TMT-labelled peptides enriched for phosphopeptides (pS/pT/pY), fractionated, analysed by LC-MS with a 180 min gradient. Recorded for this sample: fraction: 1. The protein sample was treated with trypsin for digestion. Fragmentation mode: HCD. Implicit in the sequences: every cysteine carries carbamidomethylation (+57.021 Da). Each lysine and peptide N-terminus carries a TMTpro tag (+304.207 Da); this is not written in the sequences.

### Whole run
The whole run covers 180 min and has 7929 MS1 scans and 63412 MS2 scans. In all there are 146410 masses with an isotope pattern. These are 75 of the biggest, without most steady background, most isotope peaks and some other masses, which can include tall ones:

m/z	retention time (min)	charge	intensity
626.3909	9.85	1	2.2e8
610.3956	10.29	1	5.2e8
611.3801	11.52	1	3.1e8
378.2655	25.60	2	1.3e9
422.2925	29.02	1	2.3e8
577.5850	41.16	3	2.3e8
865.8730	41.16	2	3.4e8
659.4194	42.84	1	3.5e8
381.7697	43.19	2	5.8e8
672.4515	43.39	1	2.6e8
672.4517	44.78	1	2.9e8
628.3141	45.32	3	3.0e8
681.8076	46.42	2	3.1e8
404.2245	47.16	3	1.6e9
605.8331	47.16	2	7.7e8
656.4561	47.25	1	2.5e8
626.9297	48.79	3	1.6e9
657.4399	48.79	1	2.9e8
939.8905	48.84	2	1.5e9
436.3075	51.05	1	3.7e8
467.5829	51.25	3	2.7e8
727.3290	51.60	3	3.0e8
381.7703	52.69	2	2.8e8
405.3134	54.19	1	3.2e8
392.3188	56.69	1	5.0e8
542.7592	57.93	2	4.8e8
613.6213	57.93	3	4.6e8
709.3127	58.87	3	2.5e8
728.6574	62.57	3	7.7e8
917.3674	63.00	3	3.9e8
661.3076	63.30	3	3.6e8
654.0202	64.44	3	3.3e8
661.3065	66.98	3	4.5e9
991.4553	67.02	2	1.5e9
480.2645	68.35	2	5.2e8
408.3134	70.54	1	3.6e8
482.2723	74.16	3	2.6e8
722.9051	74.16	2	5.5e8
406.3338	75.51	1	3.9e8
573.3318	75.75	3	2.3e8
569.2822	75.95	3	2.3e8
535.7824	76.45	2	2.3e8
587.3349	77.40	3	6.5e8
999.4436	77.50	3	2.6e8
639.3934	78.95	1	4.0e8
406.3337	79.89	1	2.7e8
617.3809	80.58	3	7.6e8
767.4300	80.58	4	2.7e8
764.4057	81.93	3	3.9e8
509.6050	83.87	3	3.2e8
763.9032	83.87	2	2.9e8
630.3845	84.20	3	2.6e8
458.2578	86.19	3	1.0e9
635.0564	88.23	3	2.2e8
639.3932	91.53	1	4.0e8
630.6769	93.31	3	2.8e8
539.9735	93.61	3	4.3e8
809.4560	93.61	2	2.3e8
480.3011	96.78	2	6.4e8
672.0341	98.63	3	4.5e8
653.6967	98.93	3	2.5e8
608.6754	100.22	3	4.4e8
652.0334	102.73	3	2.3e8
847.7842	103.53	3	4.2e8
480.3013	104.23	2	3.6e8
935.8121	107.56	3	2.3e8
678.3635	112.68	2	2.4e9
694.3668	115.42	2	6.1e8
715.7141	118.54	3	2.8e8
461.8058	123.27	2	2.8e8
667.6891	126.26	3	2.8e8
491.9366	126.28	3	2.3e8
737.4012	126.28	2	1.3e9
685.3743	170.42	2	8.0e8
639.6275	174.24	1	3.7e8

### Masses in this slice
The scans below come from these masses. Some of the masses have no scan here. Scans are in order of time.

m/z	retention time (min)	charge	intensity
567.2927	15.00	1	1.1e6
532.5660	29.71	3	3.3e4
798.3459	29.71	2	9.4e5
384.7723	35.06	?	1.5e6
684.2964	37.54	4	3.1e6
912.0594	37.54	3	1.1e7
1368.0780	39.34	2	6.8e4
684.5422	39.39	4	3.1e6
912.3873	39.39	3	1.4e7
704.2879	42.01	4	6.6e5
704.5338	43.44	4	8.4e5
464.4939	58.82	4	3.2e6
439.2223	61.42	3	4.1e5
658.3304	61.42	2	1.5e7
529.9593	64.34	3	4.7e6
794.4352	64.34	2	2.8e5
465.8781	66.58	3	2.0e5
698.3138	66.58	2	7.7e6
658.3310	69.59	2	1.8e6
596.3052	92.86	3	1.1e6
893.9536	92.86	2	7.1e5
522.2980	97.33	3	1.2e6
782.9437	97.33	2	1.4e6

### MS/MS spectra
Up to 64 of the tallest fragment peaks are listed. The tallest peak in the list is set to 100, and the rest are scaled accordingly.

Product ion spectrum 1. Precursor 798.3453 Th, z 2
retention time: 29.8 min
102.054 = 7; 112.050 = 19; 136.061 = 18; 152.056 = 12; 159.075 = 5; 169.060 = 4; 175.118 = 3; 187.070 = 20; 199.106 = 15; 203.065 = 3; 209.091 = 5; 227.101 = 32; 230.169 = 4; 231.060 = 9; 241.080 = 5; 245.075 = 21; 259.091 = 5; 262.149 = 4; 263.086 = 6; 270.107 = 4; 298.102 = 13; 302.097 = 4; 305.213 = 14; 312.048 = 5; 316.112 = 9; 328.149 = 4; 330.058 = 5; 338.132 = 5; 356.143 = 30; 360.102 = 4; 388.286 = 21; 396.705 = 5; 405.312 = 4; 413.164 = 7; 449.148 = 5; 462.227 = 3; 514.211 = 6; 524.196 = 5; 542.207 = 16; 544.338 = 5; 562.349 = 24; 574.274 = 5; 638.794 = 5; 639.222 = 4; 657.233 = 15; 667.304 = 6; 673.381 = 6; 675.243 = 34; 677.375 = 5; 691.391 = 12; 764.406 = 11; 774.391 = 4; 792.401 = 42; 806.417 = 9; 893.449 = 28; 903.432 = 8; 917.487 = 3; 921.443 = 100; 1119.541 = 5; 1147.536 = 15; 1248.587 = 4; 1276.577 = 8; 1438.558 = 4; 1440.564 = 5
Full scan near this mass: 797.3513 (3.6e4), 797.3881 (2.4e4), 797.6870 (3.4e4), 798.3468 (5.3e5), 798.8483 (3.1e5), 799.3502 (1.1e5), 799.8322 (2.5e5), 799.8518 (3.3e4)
Assigned peaks:
| m/z | ion |
|---|---|
| 175.118 | y_1 +R |
| 675.243 | y_4 +EY[Phospho]Q |
| 562.349 | b_3 +LSG |
| 677.375 | b_4 +D |
| 792.401 | b_5 +D |
| 921.443 | b_6 +E |
| 657.233 | y_4-H2O |
| 544.338 | b_3-H2O |
| 774.391 | b_5-H2O |
| 903.432 | b_6-H2O |
| 764.406 | a_5 |
| 893.449 | a_6 |
| 360.102 | internal DDE |
| 102.054 | imm E |
| 305.213 | intact tag |
ID: LSGDDEEY[Phospho]QR
Match probability: 95%

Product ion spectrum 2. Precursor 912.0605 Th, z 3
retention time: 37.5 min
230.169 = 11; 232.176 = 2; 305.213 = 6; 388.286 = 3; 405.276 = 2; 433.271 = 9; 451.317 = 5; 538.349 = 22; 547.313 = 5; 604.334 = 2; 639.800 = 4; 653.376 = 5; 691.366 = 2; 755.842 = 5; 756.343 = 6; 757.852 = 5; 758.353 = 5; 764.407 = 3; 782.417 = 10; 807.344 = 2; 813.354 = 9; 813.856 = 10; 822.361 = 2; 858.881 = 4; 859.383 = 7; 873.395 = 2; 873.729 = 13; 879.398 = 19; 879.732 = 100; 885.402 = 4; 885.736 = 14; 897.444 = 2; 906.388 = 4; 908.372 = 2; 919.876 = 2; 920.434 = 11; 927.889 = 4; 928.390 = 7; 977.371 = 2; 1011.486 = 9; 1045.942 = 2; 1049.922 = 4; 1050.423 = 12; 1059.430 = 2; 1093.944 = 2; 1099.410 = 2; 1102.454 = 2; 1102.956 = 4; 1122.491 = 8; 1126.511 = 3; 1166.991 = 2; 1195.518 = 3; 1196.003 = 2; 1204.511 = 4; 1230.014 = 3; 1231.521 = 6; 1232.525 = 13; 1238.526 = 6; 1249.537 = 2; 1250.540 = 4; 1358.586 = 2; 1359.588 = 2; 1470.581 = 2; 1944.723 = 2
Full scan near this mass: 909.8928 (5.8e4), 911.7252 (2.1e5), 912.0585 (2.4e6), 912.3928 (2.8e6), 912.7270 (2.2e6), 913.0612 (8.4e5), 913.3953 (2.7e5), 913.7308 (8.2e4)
Assigned peaks:
| m/z | ion |
|---|---|
| 451.317 | y_1 +K |
| 538.349 | y_2 +S |
| 653.376 | y_3 +D |
| 782.417 | y_4 +E |
| 897.444 | y_5 +D |
| 1011.486 | y_6 +N |
| 1126.511 | y_7 +D |
| 433.271 | b_1 +Q |
| 547.313 | b_2 +N |
| 604.334 | b_3 +G |
| 691.366 | b_4 +S |
| 920.434 | b_6 +ND |
| 1122.491 | b_8 +SD |
| 639.800 | b_9++ +R |
| 764.407 | y_4-H2O |
| 1358.586 | y_9-H3PO4 |
| 757.852 | y_10-H3PO4++ |
| 858.881 | y_12-H3PO4++ |
| 1102.454 | y_17-H3PO4++ |
| 755.842 | b_11-H3PO4++ |
| 813.354 | b_12-H3PO4++ |
| 927.889 | b_14-H3PO4++ |
| 1049.922 | b_16-H3PO4++ |
| 405.276 | a_1 |
| 879.398 | precursor-H3PO4+++ |
| 906.388 | precursor-NH3+++ |
| 305.213 | intact tag |
| 756.343 | b_11-H3PO4++ M+1 |
| 758.353 | y_10-H3PO4++ M+1 |
| 813.856 | b_12-H3PO4++ M+1 |
| 859.383 | y_12-H3PO4++ M+1 |
| 928.390 | b_14-H3PO4++ M+1 |
| 1102.956 | y_17-H3PO4++ M+1 |
| 1359.588 | y_9-H3PO4 M+1 |
ID: QNGSNDSDRYS[Phospho]DNDEDSK
Match probability: 99%

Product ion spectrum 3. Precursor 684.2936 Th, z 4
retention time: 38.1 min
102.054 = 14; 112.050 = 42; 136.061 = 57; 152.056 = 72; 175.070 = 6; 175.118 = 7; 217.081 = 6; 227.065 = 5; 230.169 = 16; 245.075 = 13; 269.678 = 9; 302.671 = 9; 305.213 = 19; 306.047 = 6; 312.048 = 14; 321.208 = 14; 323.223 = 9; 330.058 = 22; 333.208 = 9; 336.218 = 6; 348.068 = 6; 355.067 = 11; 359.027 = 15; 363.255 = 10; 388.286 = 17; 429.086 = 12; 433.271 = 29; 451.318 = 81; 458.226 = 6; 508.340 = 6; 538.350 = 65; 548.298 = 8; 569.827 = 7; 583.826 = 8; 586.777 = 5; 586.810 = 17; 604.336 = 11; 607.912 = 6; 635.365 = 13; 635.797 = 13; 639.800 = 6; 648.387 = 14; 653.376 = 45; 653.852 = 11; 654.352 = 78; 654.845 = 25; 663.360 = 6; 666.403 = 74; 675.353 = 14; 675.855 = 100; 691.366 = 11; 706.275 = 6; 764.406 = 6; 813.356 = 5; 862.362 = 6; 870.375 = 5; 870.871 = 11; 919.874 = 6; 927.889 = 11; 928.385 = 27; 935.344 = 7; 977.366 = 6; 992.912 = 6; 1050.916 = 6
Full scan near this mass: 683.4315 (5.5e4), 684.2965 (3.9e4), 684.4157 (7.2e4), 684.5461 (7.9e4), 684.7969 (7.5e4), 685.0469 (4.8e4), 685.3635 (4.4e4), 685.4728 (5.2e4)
The same neutral mass as scan 2, in a different charge state. Shared peaks include that scan's b_1, b_3, b_4, b_9++, y_1, y_2 and y_3.
Assigned peaks:
| m/z | ion |
|---|---|
| 451.318 | y_1 +K |
| 538.350 | y_2 +S |
| 269.678 | y_2++ |
| 653.376 | y_3 +D |
| 433.271 | b_1 +Q |
| 604.336 | b_3 +NG |
| 691.366 | b_4 +S |
| 639.800 | b_9++ |
| 635.365 | y_3-H2O |
| 764.406 | y_4-H2O |
| 813.356 | b_12-H3PO4++ |
| 870.375 | b_13-H3PO4++ |
| 927.889 | b_14-H3PO4++ |
| 102.054 | imm E |
| 305.213 | intact tag |
| 870.871 | b_13-H3PO4++ M+1 |
ID: QNGSNDSDRYS[Phospho]DNDEDSK
Match probability: 75%
Other candidates: QNGSNDS[Phospho]DRYSDNDEDSK (confidence 15%)
The peaks do not settle the modification site.

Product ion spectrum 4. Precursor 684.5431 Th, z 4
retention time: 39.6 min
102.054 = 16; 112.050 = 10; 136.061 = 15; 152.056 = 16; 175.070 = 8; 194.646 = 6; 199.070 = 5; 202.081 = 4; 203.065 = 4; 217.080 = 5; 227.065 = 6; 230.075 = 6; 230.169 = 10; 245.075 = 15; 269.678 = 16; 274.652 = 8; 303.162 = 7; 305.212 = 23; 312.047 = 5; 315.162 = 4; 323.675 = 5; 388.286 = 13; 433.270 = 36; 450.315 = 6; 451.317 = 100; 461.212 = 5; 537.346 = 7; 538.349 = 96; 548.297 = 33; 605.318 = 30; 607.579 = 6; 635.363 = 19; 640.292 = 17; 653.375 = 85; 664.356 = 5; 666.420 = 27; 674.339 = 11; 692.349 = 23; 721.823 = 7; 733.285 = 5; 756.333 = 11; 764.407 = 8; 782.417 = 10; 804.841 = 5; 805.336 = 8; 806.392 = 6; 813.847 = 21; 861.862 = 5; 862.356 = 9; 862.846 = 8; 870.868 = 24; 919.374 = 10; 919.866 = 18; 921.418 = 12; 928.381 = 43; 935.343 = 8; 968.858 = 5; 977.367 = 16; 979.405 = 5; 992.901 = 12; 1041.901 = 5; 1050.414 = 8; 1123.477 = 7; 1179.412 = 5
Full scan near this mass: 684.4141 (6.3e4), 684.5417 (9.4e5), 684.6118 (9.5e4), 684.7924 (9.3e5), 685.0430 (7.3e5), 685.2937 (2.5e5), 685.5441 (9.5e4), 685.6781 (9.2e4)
Relative to scan 2, the neutral mass is about 0.98 Da heavier. The peaks in common include scan 2's b_1, y_1, y_2, y_3 and y_4. Shifted by that mass: scan 2's b_2 to 548.297, b_3 to 605.318.
Assigned peaks:
| m/z | ion |
|---|---|
| 451.317 | y_1 +K |
| 538.349 | y_2 +S |
| 269.678 | y_2++ |
| 653.375 | y_3 +D |
| 782.417 | y_4 +E |
| 433.270 | b_1 +Q |
| 548.297 | b_2 +N[Deamidated] |
| 605.318 | b_3 +G |
| 977.367 | b_14++ |
| 635.363 | y_3-H2O |
| 764.407 | y_4-H2O |
| 674.339 | b_4-H3PO4 |
| 756.333 | b_11-H3PO4++ |
| 813.847 | b_12-H3PO4++ |
| 870.868 | b_13-H3PO4++ |
| 928.381 | b_14-H3PO4++ |
| 968.858 | b_14-NH3++ |
| 992.901 | b_15-H3PO4++ |
| 1050.414 | b_16-H3PO4++ |
| 175.070 | internal DS-CO |
| 202.081 | internal ND-CO |
| 203.065 | internal DS |
| 217.080 | internal DE-CO |
| 227.065 | internal DE-H2O |
| 230.075 | internal ND |
| 245.075 | internal DE |
| 102.054 | imm E |
| 305.212 | intact tag |
ID: QN[Deamidated]GS[Phospho]NDSDRYSDNDEDSK
Match probability: 90%

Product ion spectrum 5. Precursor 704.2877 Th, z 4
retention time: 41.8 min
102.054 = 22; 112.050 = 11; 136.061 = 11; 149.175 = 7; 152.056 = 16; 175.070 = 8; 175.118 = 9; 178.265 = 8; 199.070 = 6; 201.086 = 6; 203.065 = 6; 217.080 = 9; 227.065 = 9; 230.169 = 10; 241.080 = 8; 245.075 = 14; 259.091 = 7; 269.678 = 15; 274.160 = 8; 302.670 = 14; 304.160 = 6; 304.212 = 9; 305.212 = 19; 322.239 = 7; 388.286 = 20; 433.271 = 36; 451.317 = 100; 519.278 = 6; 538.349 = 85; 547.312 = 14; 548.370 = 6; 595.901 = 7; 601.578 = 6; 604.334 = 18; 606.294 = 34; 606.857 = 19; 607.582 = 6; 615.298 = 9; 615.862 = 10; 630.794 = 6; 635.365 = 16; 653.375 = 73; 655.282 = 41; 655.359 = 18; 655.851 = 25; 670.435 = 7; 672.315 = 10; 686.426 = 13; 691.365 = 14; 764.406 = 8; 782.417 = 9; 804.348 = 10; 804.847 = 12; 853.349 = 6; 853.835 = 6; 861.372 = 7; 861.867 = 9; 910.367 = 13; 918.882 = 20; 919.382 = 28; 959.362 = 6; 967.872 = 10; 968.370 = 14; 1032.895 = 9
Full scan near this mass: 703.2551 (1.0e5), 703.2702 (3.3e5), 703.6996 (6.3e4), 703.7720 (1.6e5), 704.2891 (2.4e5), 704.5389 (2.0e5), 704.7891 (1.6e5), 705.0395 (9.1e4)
Assigned peaks: nothing assigned
ID: not identified

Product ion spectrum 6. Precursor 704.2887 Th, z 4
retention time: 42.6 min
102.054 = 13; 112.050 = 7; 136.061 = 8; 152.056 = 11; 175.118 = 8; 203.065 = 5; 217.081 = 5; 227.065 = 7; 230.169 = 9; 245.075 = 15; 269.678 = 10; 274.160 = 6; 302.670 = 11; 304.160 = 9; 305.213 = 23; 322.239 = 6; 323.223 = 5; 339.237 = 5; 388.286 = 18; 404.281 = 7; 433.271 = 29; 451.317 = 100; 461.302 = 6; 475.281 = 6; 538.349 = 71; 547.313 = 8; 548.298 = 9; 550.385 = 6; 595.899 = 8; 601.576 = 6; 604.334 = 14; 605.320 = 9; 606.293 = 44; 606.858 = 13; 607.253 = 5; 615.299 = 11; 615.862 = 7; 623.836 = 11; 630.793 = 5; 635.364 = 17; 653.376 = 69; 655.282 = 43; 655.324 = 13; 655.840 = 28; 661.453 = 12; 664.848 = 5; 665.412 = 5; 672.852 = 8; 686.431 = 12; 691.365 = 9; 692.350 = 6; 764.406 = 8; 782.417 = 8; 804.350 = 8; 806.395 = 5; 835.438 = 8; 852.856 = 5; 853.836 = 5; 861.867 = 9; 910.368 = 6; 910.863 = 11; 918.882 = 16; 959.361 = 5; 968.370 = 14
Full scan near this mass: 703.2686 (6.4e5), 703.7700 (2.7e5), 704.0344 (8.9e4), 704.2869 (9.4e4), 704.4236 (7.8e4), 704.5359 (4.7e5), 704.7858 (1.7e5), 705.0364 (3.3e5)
Against scan 2, this peptide measures about 79.97 Da heavier. The peaks in common include scan 2's b_1, b_2, b_3, b_4, y_1, y_2, y_3 and y_4.
Assigned peaks:
| m/z | ion |
|---|---|
| 451.317 | y_1 +K |
| 538.349 | y_2 +S |
| 269.678 | y_2++ |
| 653.376 | y_3 +D |
| 782.417 | y_4 +E |
| 433.271 | b_1 +Q |
| 547.313 | b_2 +N |
| 604.334 | b_3 +G |
| 691.365 | b_4 +S |
| 635.364 | y_3-H2O |
| 764.406 | y_4-H2O |
| 630.793 | b_9-H3PO4++ |
| 910.368 | b_13-H3PO4++ |
| 203.065 | internal DS |
| 217.081 | internal DE-CO |
| 227.065 | internal DE-H2O |
| 245.075 | internal DE |
| 102.054 | imm E |
| 305.213 | intact tag |
| 910.863 | b_13-H3PO4++ M+1 |
ID: QNGSNDS[Phospho]DRYS[Phospho]DNDEDSK
Match probability: 60%
Other candidates: QNGSNDS[Phospho]DRY[Phospho]SDNDEDSK (confidence 20%)
The peaks do not settle the modification site.

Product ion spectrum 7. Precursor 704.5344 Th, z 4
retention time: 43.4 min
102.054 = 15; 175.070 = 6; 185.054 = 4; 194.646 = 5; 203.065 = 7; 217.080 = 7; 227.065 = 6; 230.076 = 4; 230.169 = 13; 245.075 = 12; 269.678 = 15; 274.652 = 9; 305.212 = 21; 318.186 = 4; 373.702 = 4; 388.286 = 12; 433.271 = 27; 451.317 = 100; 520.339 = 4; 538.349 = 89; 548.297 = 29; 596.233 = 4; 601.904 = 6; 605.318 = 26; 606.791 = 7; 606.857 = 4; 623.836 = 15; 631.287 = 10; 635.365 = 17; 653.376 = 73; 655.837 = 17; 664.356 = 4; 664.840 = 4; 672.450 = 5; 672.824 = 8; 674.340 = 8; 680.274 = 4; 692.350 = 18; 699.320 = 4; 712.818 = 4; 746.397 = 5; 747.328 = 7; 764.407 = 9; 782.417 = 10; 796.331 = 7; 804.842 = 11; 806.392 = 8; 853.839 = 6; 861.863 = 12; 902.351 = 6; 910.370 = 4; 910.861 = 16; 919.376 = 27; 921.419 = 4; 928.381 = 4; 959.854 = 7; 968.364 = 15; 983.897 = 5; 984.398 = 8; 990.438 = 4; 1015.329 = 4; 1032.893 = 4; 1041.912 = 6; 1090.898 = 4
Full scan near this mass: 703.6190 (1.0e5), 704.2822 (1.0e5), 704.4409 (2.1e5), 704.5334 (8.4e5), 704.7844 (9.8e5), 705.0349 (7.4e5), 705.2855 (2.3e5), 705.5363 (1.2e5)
Against scan 4, the neutral mass is about 79.97 Da heavier. Recurring here: scan 4's b_1, b_2, b_3, y_1, y_2, y_2++, y_3 and y_4.
Assigned peaks:
| m/z | ion |
|---|---|
| 451.317 | y_1 +K |
| 538.349 | y_2 +S |
| 269.678 | y_2++ |
| 653.376 | y_3 +D |
| 782.417 | y_4 +E |
| 433.271 | b_1 +Q |
| 548.297 | b_2 +N[Deamidated] |
| 605.318 | b_3 +G |
| 520.339 | y_2-H2O |
| 635.365 | y_3-H2O |
| 318.186 | y_3-H2O++ |
| 764.407 | y_4-H2O |
| 674.340 | b_4-H3PO4 |
| 968.364 | b_14-H3PO4++ |
| 1032.893 | b_15-H3PO4++ |
| 175.070 | internal SD-CO |
| 185.054 | internal SD-H2O |
| 203.065 | internal SD |
| 217.080 | internal DE-CO |
| 227.065 | internal DE-H2O |
| 230.076 | internal ND |
| 245.075 | internal DE |
| 102.054 | imm E |
| 305.212 | intact tag |
ID: QN[Deamidated]GS[Phospho]NDS[Phospho]DRYSDNDEDSK
Match probability: 65%

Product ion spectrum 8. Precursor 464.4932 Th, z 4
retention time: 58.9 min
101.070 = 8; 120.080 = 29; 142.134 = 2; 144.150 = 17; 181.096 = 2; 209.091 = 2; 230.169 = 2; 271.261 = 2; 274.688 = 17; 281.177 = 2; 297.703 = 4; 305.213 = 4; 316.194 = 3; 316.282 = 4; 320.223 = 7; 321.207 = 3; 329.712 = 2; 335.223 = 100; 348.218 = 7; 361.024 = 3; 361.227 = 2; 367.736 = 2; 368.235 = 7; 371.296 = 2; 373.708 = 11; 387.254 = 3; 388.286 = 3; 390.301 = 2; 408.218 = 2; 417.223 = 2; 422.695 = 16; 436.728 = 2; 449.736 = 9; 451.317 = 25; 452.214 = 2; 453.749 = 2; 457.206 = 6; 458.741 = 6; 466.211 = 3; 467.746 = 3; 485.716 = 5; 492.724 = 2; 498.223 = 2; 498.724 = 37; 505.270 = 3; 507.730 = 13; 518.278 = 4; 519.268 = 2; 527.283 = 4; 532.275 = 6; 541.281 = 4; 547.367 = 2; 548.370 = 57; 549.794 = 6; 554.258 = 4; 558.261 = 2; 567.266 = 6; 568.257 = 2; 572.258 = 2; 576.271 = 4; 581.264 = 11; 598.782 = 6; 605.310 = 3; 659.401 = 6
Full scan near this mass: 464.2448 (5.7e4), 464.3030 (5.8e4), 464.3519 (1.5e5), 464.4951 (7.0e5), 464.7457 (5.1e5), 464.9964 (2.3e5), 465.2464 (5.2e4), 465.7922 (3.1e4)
Assigned peaks:
| m/z | ion |
|---|---|
| 451.317 | y_1 +K |
| 548.370 | y_2 +P |
| 274.688 | y_2++ |
| 422.695 | b_4++ |
| 466.211 | b_5++ +S |
| 659.401 | y_3-NH3 |
| 316.194 | b_3-H3PO4++ |
| 373.708 | b_4-H3PO4++ |
| 417.223 | b_5-H3PO4++ |
| 457.206 | b_5-H2O++ |
| 467.746 | b_6-H3PO4++ |
| 507.730 | b_6-H2O++ |
| 541.281 | b_7-H3PO4++ |
| 581.264 | b_7-H2O++ |
| 605.310 | b_8-H3PO4++ |
| 101.070 | imm Q |
| 120.080 | imm F |
| 305.213 | intact tag |
ID: RTS[Phospho]DSTFQPK
Match probability: 65%
Other candidates: RT[Phospho]SDSTFQPK (confidence 30%)
The peaks do not settle the modification site.

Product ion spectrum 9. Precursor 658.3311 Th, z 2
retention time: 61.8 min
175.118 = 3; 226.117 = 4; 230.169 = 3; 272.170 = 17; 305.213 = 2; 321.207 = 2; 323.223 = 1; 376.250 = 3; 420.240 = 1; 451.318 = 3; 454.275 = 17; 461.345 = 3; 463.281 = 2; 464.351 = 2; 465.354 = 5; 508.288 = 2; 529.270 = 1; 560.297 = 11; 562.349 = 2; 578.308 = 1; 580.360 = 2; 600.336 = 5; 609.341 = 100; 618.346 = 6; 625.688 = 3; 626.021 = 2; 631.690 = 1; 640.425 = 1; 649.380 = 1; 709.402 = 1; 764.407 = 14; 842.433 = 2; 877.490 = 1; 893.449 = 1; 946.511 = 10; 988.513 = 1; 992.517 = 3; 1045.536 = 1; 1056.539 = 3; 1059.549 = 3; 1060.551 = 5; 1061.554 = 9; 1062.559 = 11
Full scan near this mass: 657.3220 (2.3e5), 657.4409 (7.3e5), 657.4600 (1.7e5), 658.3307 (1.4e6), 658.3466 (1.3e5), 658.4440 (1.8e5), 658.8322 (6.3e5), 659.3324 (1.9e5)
Assigned peaks:
| m/z | ion |
|---|---|
| 175.118 | y_1 +R |
| 272.170 | y_2 +P |
| 376.250 | b_1 +A |
| 463.281 | b_2 +S |
| 562.349 | b_3 +V |
| 649.380 | b_4 +S |
| 764.407 | b_5 +D |
| 877.490 | b_6 +L |
| 454.275 | y_4-H3PO4 |
| 842.433 | y_8-H3PO4 |
| 946.511 | b_7-H3PO4 |
| 609.341 | precursor-H3PO4++ |
| 305.213 | intact tag |
ID: ASVSDLS[Phospho]PR
Match probability: 99%

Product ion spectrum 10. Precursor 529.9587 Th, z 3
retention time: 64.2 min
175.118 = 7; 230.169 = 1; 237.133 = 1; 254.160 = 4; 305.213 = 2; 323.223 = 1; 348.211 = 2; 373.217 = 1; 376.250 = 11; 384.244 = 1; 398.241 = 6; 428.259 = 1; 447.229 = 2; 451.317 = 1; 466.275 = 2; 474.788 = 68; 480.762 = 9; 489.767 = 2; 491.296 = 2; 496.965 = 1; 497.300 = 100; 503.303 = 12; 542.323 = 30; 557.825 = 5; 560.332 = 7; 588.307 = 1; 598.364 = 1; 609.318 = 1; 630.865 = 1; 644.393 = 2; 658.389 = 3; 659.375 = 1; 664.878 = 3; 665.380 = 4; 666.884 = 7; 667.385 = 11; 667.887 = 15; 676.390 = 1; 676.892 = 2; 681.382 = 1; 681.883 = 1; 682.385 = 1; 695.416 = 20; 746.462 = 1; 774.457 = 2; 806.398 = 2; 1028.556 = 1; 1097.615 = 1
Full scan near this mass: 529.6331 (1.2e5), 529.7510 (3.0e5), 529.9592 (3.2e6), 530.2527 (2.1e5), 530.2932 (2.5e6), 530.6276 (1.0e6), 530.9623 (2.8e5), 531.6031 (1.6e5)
Assigned peaks:
| m/z | ion |
|---|---|
| 175.118 | y_1 +R |
| 428.259 | y_4 +GPV |
| 598.364 | y_6 +GI |
| 695.416 | y_7 +P |
| 348.211 | y_7++ |
| 474.788 | y_9++ +PR |
| 376.250 | b_1 +A |
| 447.229 | b_5++ |
| 609.318 | b_9++ |
| 466.275 | y_9-NH3++ |
| 557.825 | y_11-H3PO4++ |
| 542.323 | b_3-H3PO4 |
| 398.241 | b_5-H3PO4++ |
| 560.332 | b_9-H3PO4++ |
| 658.389 | b_11-H3PO4++ |
| 497.300 | precursor-H3PO4+++ |
| 254.160 | internal PR |
| 305.213 | intact tag |
ID: APS[Phospho]PRPGIGPVR
Match probability: 99%

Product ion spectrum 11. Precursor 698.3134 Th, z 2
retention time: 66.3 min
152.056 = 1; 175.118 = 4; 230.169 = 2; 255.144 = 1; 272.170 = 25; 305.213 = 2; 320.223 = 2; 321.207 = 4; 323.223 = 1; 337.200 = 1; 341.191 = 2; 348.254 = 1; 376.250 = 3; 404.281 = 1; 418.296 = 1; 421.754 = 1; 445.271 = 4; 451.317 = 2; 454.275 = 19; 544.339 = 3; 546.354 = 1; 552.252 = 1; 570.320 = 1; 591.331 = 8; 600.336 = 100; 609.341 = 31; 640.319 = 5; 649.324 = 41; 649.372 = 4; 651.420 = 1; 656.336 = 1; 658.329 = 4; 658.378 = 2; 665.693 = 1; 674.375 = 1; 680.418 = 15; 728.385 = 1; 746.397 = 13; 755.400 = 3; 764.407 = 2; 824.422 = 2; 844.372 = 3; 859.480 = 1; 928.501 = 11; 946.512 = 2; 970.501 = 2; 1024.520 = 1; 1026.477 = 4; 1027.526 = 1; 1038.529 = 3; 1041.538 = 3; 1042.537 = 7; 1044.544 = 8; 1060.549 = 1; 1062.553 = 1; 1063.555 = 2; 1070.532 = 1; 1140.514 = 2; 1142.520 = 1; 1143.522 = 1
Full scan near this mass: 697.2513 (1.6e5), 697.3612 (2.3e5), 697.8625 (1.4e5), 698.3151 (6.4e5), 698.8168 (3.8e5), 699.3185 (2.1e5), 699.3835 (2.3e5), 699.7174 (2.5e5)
Relative to scan 9, the neutral mass is about 79.96 Da heavier. Shared peaks include that scan's b_1, y_1 and y_2. Shifted by that mass: scan 9's b_5 to 844.372.
Assigned peaks:
| m/z | ion |
|---|---|
| 175.118 | y_1 +R |
| 272.170 | y_2 +P |
| 552.252 | y_4 +LS[Phospho] |
| 376.250 | b_1 +A |
| 844.372 | b_5 |
| 255.144 | y_2-NH3 |
| 341.191 | y_3-H3PO4 |
| 454.275 | y_4-H3PO4 |
| 656.336 | y_6-H3PO4 |
| 755.400 | y_7-H3PO4 |
| 445.271 | b_2-H3PO4 |
| 544.339 | b_3-H3PO4 |
| 746.397 | b_5-H3PO4 |
| 859.480 | b_6-H3PO4 |
| 1026.477 | b_7-H3PO4 |
| 348.254 | a_1 |
| 649.324 | precursor-H3PO4++ |
| 305.213 | intact tag |
ID: AS[Phospho]VSDLS[Phospho]PR
Match probability: 99%

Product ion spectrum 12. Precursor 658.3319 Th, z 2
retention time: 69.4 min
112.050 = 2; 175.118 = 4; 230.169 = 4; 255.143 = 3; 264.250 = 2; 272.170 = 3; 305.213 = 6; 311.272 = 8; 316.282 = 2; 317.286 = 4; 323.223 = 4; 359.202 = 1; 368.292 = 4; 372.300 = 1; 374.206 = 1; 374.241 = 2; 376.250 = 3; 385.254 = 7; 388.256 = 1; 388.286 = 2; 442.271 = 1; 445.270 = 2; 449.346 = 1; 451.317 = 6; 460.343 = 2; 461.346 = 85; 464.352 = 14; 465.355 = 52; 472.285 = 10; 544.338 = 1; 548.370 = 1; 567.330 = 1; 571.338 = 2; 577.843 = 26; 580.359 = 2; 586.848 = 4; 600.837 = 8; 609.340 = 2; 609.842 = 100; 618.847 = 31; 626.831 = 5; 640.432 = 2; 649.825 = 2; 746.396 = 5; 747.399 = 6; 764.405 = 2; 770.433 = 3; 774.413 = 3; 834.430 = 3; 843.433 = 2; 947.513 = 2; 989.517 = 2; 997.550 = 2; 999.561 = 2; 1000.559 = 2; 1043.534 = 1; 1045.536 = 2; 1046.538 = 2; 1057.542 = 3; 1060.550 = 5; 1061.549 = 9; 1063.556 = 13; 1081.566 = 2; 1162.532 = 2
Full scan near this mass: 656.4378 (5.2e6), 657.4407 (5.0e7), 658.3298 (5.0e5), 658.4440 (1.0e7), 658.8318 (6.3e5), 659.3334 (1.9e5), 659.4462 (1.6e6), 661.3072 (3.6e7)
The same precursor as scan 9, but 8 min later. A modification may sit on another residue here, which would move the fragments between the two sites. The peaks in common include that scan's b_1, y_1 and y_2.
Assigned peaks:
| m/z | ion |
|---|---|
| 175.118 | y_1 +R |
| 272.170 | y_2 +P |
| 359.202 | y_3 +S |
| 472.285 | y_4 +L |
| 376.250 | b_1 +A |
| 255.143 | y_2-NH3 |
| 445.270 | b_2-H3PO4 |
| 544.338 | b_3-H3PO4 |
| 746.396 | b_5-H3PO4 |
| 609.340 | precursor-H3PO4++ |
| 305.213 | intact tag |
ID: AS[Phospho]VSDLSPR
Match probability: 60%
Other candidates: ASVS[Phospho]DLSPR (confidence 20%)
The peaks do not settle the modification site.

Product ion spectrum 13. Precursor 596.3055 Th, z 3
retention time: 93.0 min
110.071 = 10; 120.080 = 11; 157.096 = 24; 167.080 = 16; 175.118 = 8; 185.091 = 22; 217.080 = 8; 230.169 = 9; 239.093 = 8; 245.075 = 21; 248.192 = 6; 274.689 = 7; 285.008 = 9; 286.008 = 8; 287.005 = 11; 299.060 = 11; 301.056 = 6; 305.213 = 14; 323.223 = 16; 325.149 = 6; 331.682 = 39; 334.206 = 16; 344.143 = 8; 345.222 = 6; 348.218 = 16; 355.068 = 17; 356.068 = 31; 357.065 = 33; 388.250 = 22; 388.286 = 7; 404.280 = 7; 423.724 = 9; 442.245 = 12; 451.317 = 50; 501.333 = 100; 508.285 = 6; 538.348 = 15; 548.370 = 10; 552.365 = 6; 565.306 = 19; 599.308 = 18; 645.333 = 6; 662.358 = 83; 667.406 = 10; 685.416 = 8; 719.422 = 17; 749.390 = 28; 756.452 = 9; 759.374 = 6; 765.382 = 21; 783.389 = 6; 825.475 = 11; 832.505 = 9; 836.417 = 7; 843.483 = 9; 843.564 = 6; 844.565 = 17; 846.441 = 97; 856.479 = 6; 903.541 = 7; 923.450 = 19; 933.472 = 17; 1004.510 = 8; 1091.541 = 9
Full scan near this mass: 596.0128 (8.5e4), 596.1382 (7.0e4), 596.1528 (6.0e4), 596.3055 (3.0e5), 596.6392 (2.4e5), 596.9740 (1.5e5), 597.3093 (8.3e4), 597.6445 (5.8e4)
Assigned peaks:
| m/z | ion |
|---|---|
| 175.118 | y_1 +R |
| 345.222 | y_3 +LG |
| 508.285 | y_4 +Y |
| 565.306 | y_5 +G |
| 662.358 | y_6 +P |
| 331.682 | y_6++ |
| 749.390 | y_7 +S |
| 846.441 | y_8 +P |
| 423.724 | y_8++ |
| 933.472 | y_9 +S |
| 1004.510 | y_10 +A |
| 1091.541 | y_11 +S |
| 599.308 | b_2 +T[Phospho]L |
| 783.389 | b_4 +PS |
| 645.333 | y_6-NH3 |
| 501.333 | b_2-H3PO4 |
| 685.416 | b_4-H3PO4 |
| 765.382 | b_4-H2O |
| 756.452 | b_5-H3PO4 |
| 836.417 | b_5-H2O |
| 843.483 | b_6-H3PO4 |
| 923.450 | b_6-H2O |
| 157.096 | internal PS-CO |
| 167.080 | internal PS-H2O |
| 185.091 | internal PS |
| 305.213 | intact tag |
ID: T[Phospho]LPSASPSPGYLGR
Match probability: 99%

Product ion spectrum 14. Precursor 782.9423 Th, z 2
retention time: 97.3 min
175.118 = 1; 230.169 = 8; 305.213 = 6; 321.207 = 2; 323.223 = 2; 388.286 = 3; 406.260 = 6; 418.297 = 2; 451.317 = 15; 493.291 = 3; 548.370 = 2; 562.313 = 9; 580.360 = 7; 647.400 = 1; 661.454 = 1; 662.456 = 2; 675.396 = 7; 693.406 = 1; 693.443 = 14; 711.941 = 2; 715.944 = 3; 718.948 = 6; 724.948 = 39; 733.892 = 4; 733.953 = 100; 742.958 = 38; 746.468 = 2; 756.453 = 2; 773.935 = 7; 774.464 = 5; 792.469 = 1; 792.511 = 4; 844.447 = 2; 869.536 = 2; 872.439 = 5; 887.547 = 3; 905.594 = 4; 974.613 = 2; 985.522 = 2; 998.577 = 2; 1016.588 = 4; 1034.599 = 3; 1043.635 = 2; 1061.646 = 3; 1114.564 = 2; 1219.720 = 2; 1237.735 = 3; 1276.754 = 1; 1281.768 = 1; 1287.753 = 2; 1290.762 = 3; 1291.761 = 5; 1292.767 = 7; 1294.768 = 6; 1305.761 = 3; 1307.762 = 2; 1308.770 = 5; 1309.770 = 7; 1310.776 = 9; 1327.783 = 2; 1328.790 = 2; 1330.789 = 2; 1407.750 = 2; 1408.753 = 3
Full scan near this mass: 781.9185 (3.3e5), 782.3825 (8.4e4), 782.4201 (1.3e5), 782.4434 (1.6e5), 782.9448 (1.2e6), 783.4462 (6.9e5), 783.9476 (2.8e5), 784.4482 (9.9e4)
Assigned peaks:
| m/z | ion |
|---|---|
| 451.317 | y_1 +K |
| 580.360 | y_2 +E |
| 693.443 | y_3 +L |
| 792.511 | y_4 +V |
| 905.594 | y_5 +L |
| 406.260 | b_1 +T |
| 493.291 | b_2 +S |
| 872.439 | b_5 +S[Phospho]LV |
| 985.522 | b_6 +L |
| 1114.564 | b_7 +E |
| 974.613 | y_6-H3PO4 |
| 1061.646 | y_7-H3PO4 |
| 562.313 | b_3-H3PO4 |
| 675.396 | b_4-H3PO4 |
| 774.464 | b_5-H3PO4 |
| 887.547 | b_6-H3PO4 |
| 1016.588 | b_7-H3PO4 |
| 844.447 | a_5 |
| 733.953 | precursor-H3PO4++ |
| 773.935 | precursor-H2O++ |
| 305.213 | intact tag |
ID: TSS[Phospho]LVLEK
Match probability: 98%

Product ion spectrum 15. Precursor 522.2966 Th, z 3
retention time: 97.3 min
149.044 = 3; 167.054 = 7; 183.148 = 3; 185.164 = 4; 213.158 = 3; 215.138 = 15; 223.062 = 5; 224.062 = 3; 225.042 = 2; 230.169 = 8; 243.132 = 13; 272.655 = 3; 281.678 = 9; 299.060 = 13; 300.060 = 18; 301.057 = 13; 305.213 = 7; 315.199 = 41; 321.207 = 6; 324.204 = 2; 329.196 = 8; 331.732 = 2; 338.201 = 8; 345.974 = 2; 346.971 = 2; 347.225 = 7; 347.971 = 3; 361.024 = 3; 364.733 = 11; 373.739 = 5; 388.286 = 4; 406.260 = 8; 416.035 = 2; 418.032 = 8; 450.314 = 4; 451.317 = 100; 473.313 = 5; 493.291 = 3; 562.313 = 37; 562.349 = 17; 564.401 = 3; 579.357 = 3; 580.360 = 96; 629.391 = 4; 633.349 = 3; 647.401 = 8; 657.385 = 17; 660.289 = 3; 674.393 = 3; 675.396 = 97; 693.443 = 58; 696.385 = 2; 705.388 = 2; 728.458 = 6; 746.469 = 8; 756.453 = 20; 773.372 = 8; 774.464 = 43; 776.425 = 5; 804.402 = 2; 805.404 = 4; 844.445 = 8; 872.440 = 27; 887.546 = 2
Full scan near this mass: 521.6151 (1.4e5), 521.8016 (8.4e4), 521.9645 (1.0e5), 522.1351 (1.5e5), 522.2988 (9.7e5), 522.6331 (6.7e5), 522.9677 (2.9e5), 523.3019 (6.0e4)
The same neutral mass as scan 14, in a different charge state and at about the same time. Shared peaks include scan 14's b_1, b_2, b_5, y_1, y_2 and y_3.
Assigned peaks:
| m/z | ion |
|---|---|
| 451.317 | y_1 +K |
| 580.360 | y_2 +E |
| 693.443 | y_3 +L |
| 347.225 | y_3++ |
| 406.260 | b_1 +T |
| 493.291 | b_2 +S |
| 660.289 | b_3 +S[Phospho] |
| 773.372 | b_4 +L |
| 872.440 | b_5 +V |
| 562.349 | y_2-H2O |
| 281.678 | y_2-H2O++ |
| 562.313 | b_3-H3PO4 |
| 675.396 | b_4-H3PO4 |
| 774.464 | b_5-H3PO4 |
| 887.546 | b_6-H3PO4 |
| 844.445 | a_5 |
| 185.164 | internal LV-CO |
| 213.158 | internal LV |
| 215.138 | internal LE-CO |
| 243.132 | internal LE |
| 305.213 | intact tag |
ID: TSS[Phospho]LVLEK
Match probability: 95%

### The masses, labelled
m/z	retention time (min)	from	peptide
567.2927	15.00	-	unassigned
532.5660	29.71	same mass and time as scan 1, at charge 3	LSGDDEEY[Phospho]QR
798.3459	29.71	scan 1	LSGDDEEY[Phospho]QR
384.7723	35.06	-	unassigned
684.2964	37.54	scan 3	QNGSNDSDRYS[Phospho]DNDEDSK (site uncertain)
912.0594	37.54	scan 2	QNGSNDSDRYS[Phospho]DNDEDSK
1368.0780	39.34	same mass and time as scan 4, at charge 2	QN[Deamidated]GS[Phospho]NDSDRYSDNDEDSK
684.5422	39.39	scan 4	QN[Deamidated]GS[Phospho]NDSDRYSDNDEDSK
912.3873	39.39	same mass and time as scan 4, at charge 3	QN[Deamidated]GS[Phospho]NDSDRYSDNDEDSK
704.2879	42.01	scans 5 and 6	QNGSNDS[Phospho]DRYS[Phospho]DNDEDSK (site uncertain)
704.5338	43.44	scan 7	QN[Deamidated]GS[Phospho]NDS[Phospho]DRYSDNDEDSK (uncertain)
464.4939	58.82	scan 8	RTS[Phospho]DSTFQPK (site uncertain)
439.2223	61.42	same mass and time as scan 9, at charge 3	ASVSDLS[Phospho]PR
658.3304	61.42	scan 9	ASVSDLS[Phospho]PR
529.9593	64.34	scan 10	APS[Phospho]PRPGIGPVR
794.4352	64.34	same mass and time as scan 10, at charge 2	APS[Phospho]PRPGIGPVR
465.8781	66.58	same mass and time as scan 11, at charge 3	AS[Phospho]VSDLS[Phospho]PR
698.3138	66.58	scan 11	AS[Phospho]VSDLS[Phospho]PR
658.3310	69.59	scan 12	AS[Phospho]VSDLSPR (uncertain)
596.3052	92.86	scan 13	T[Phospho]LPSASPSPGYLGR
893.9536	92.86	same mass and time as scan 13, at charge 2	T[Phospho]LPSASPSPGYLGR
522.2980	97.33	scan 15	TSS[Phospho]LVLEK
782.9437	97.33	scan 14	TSS[Phospho]LVLEK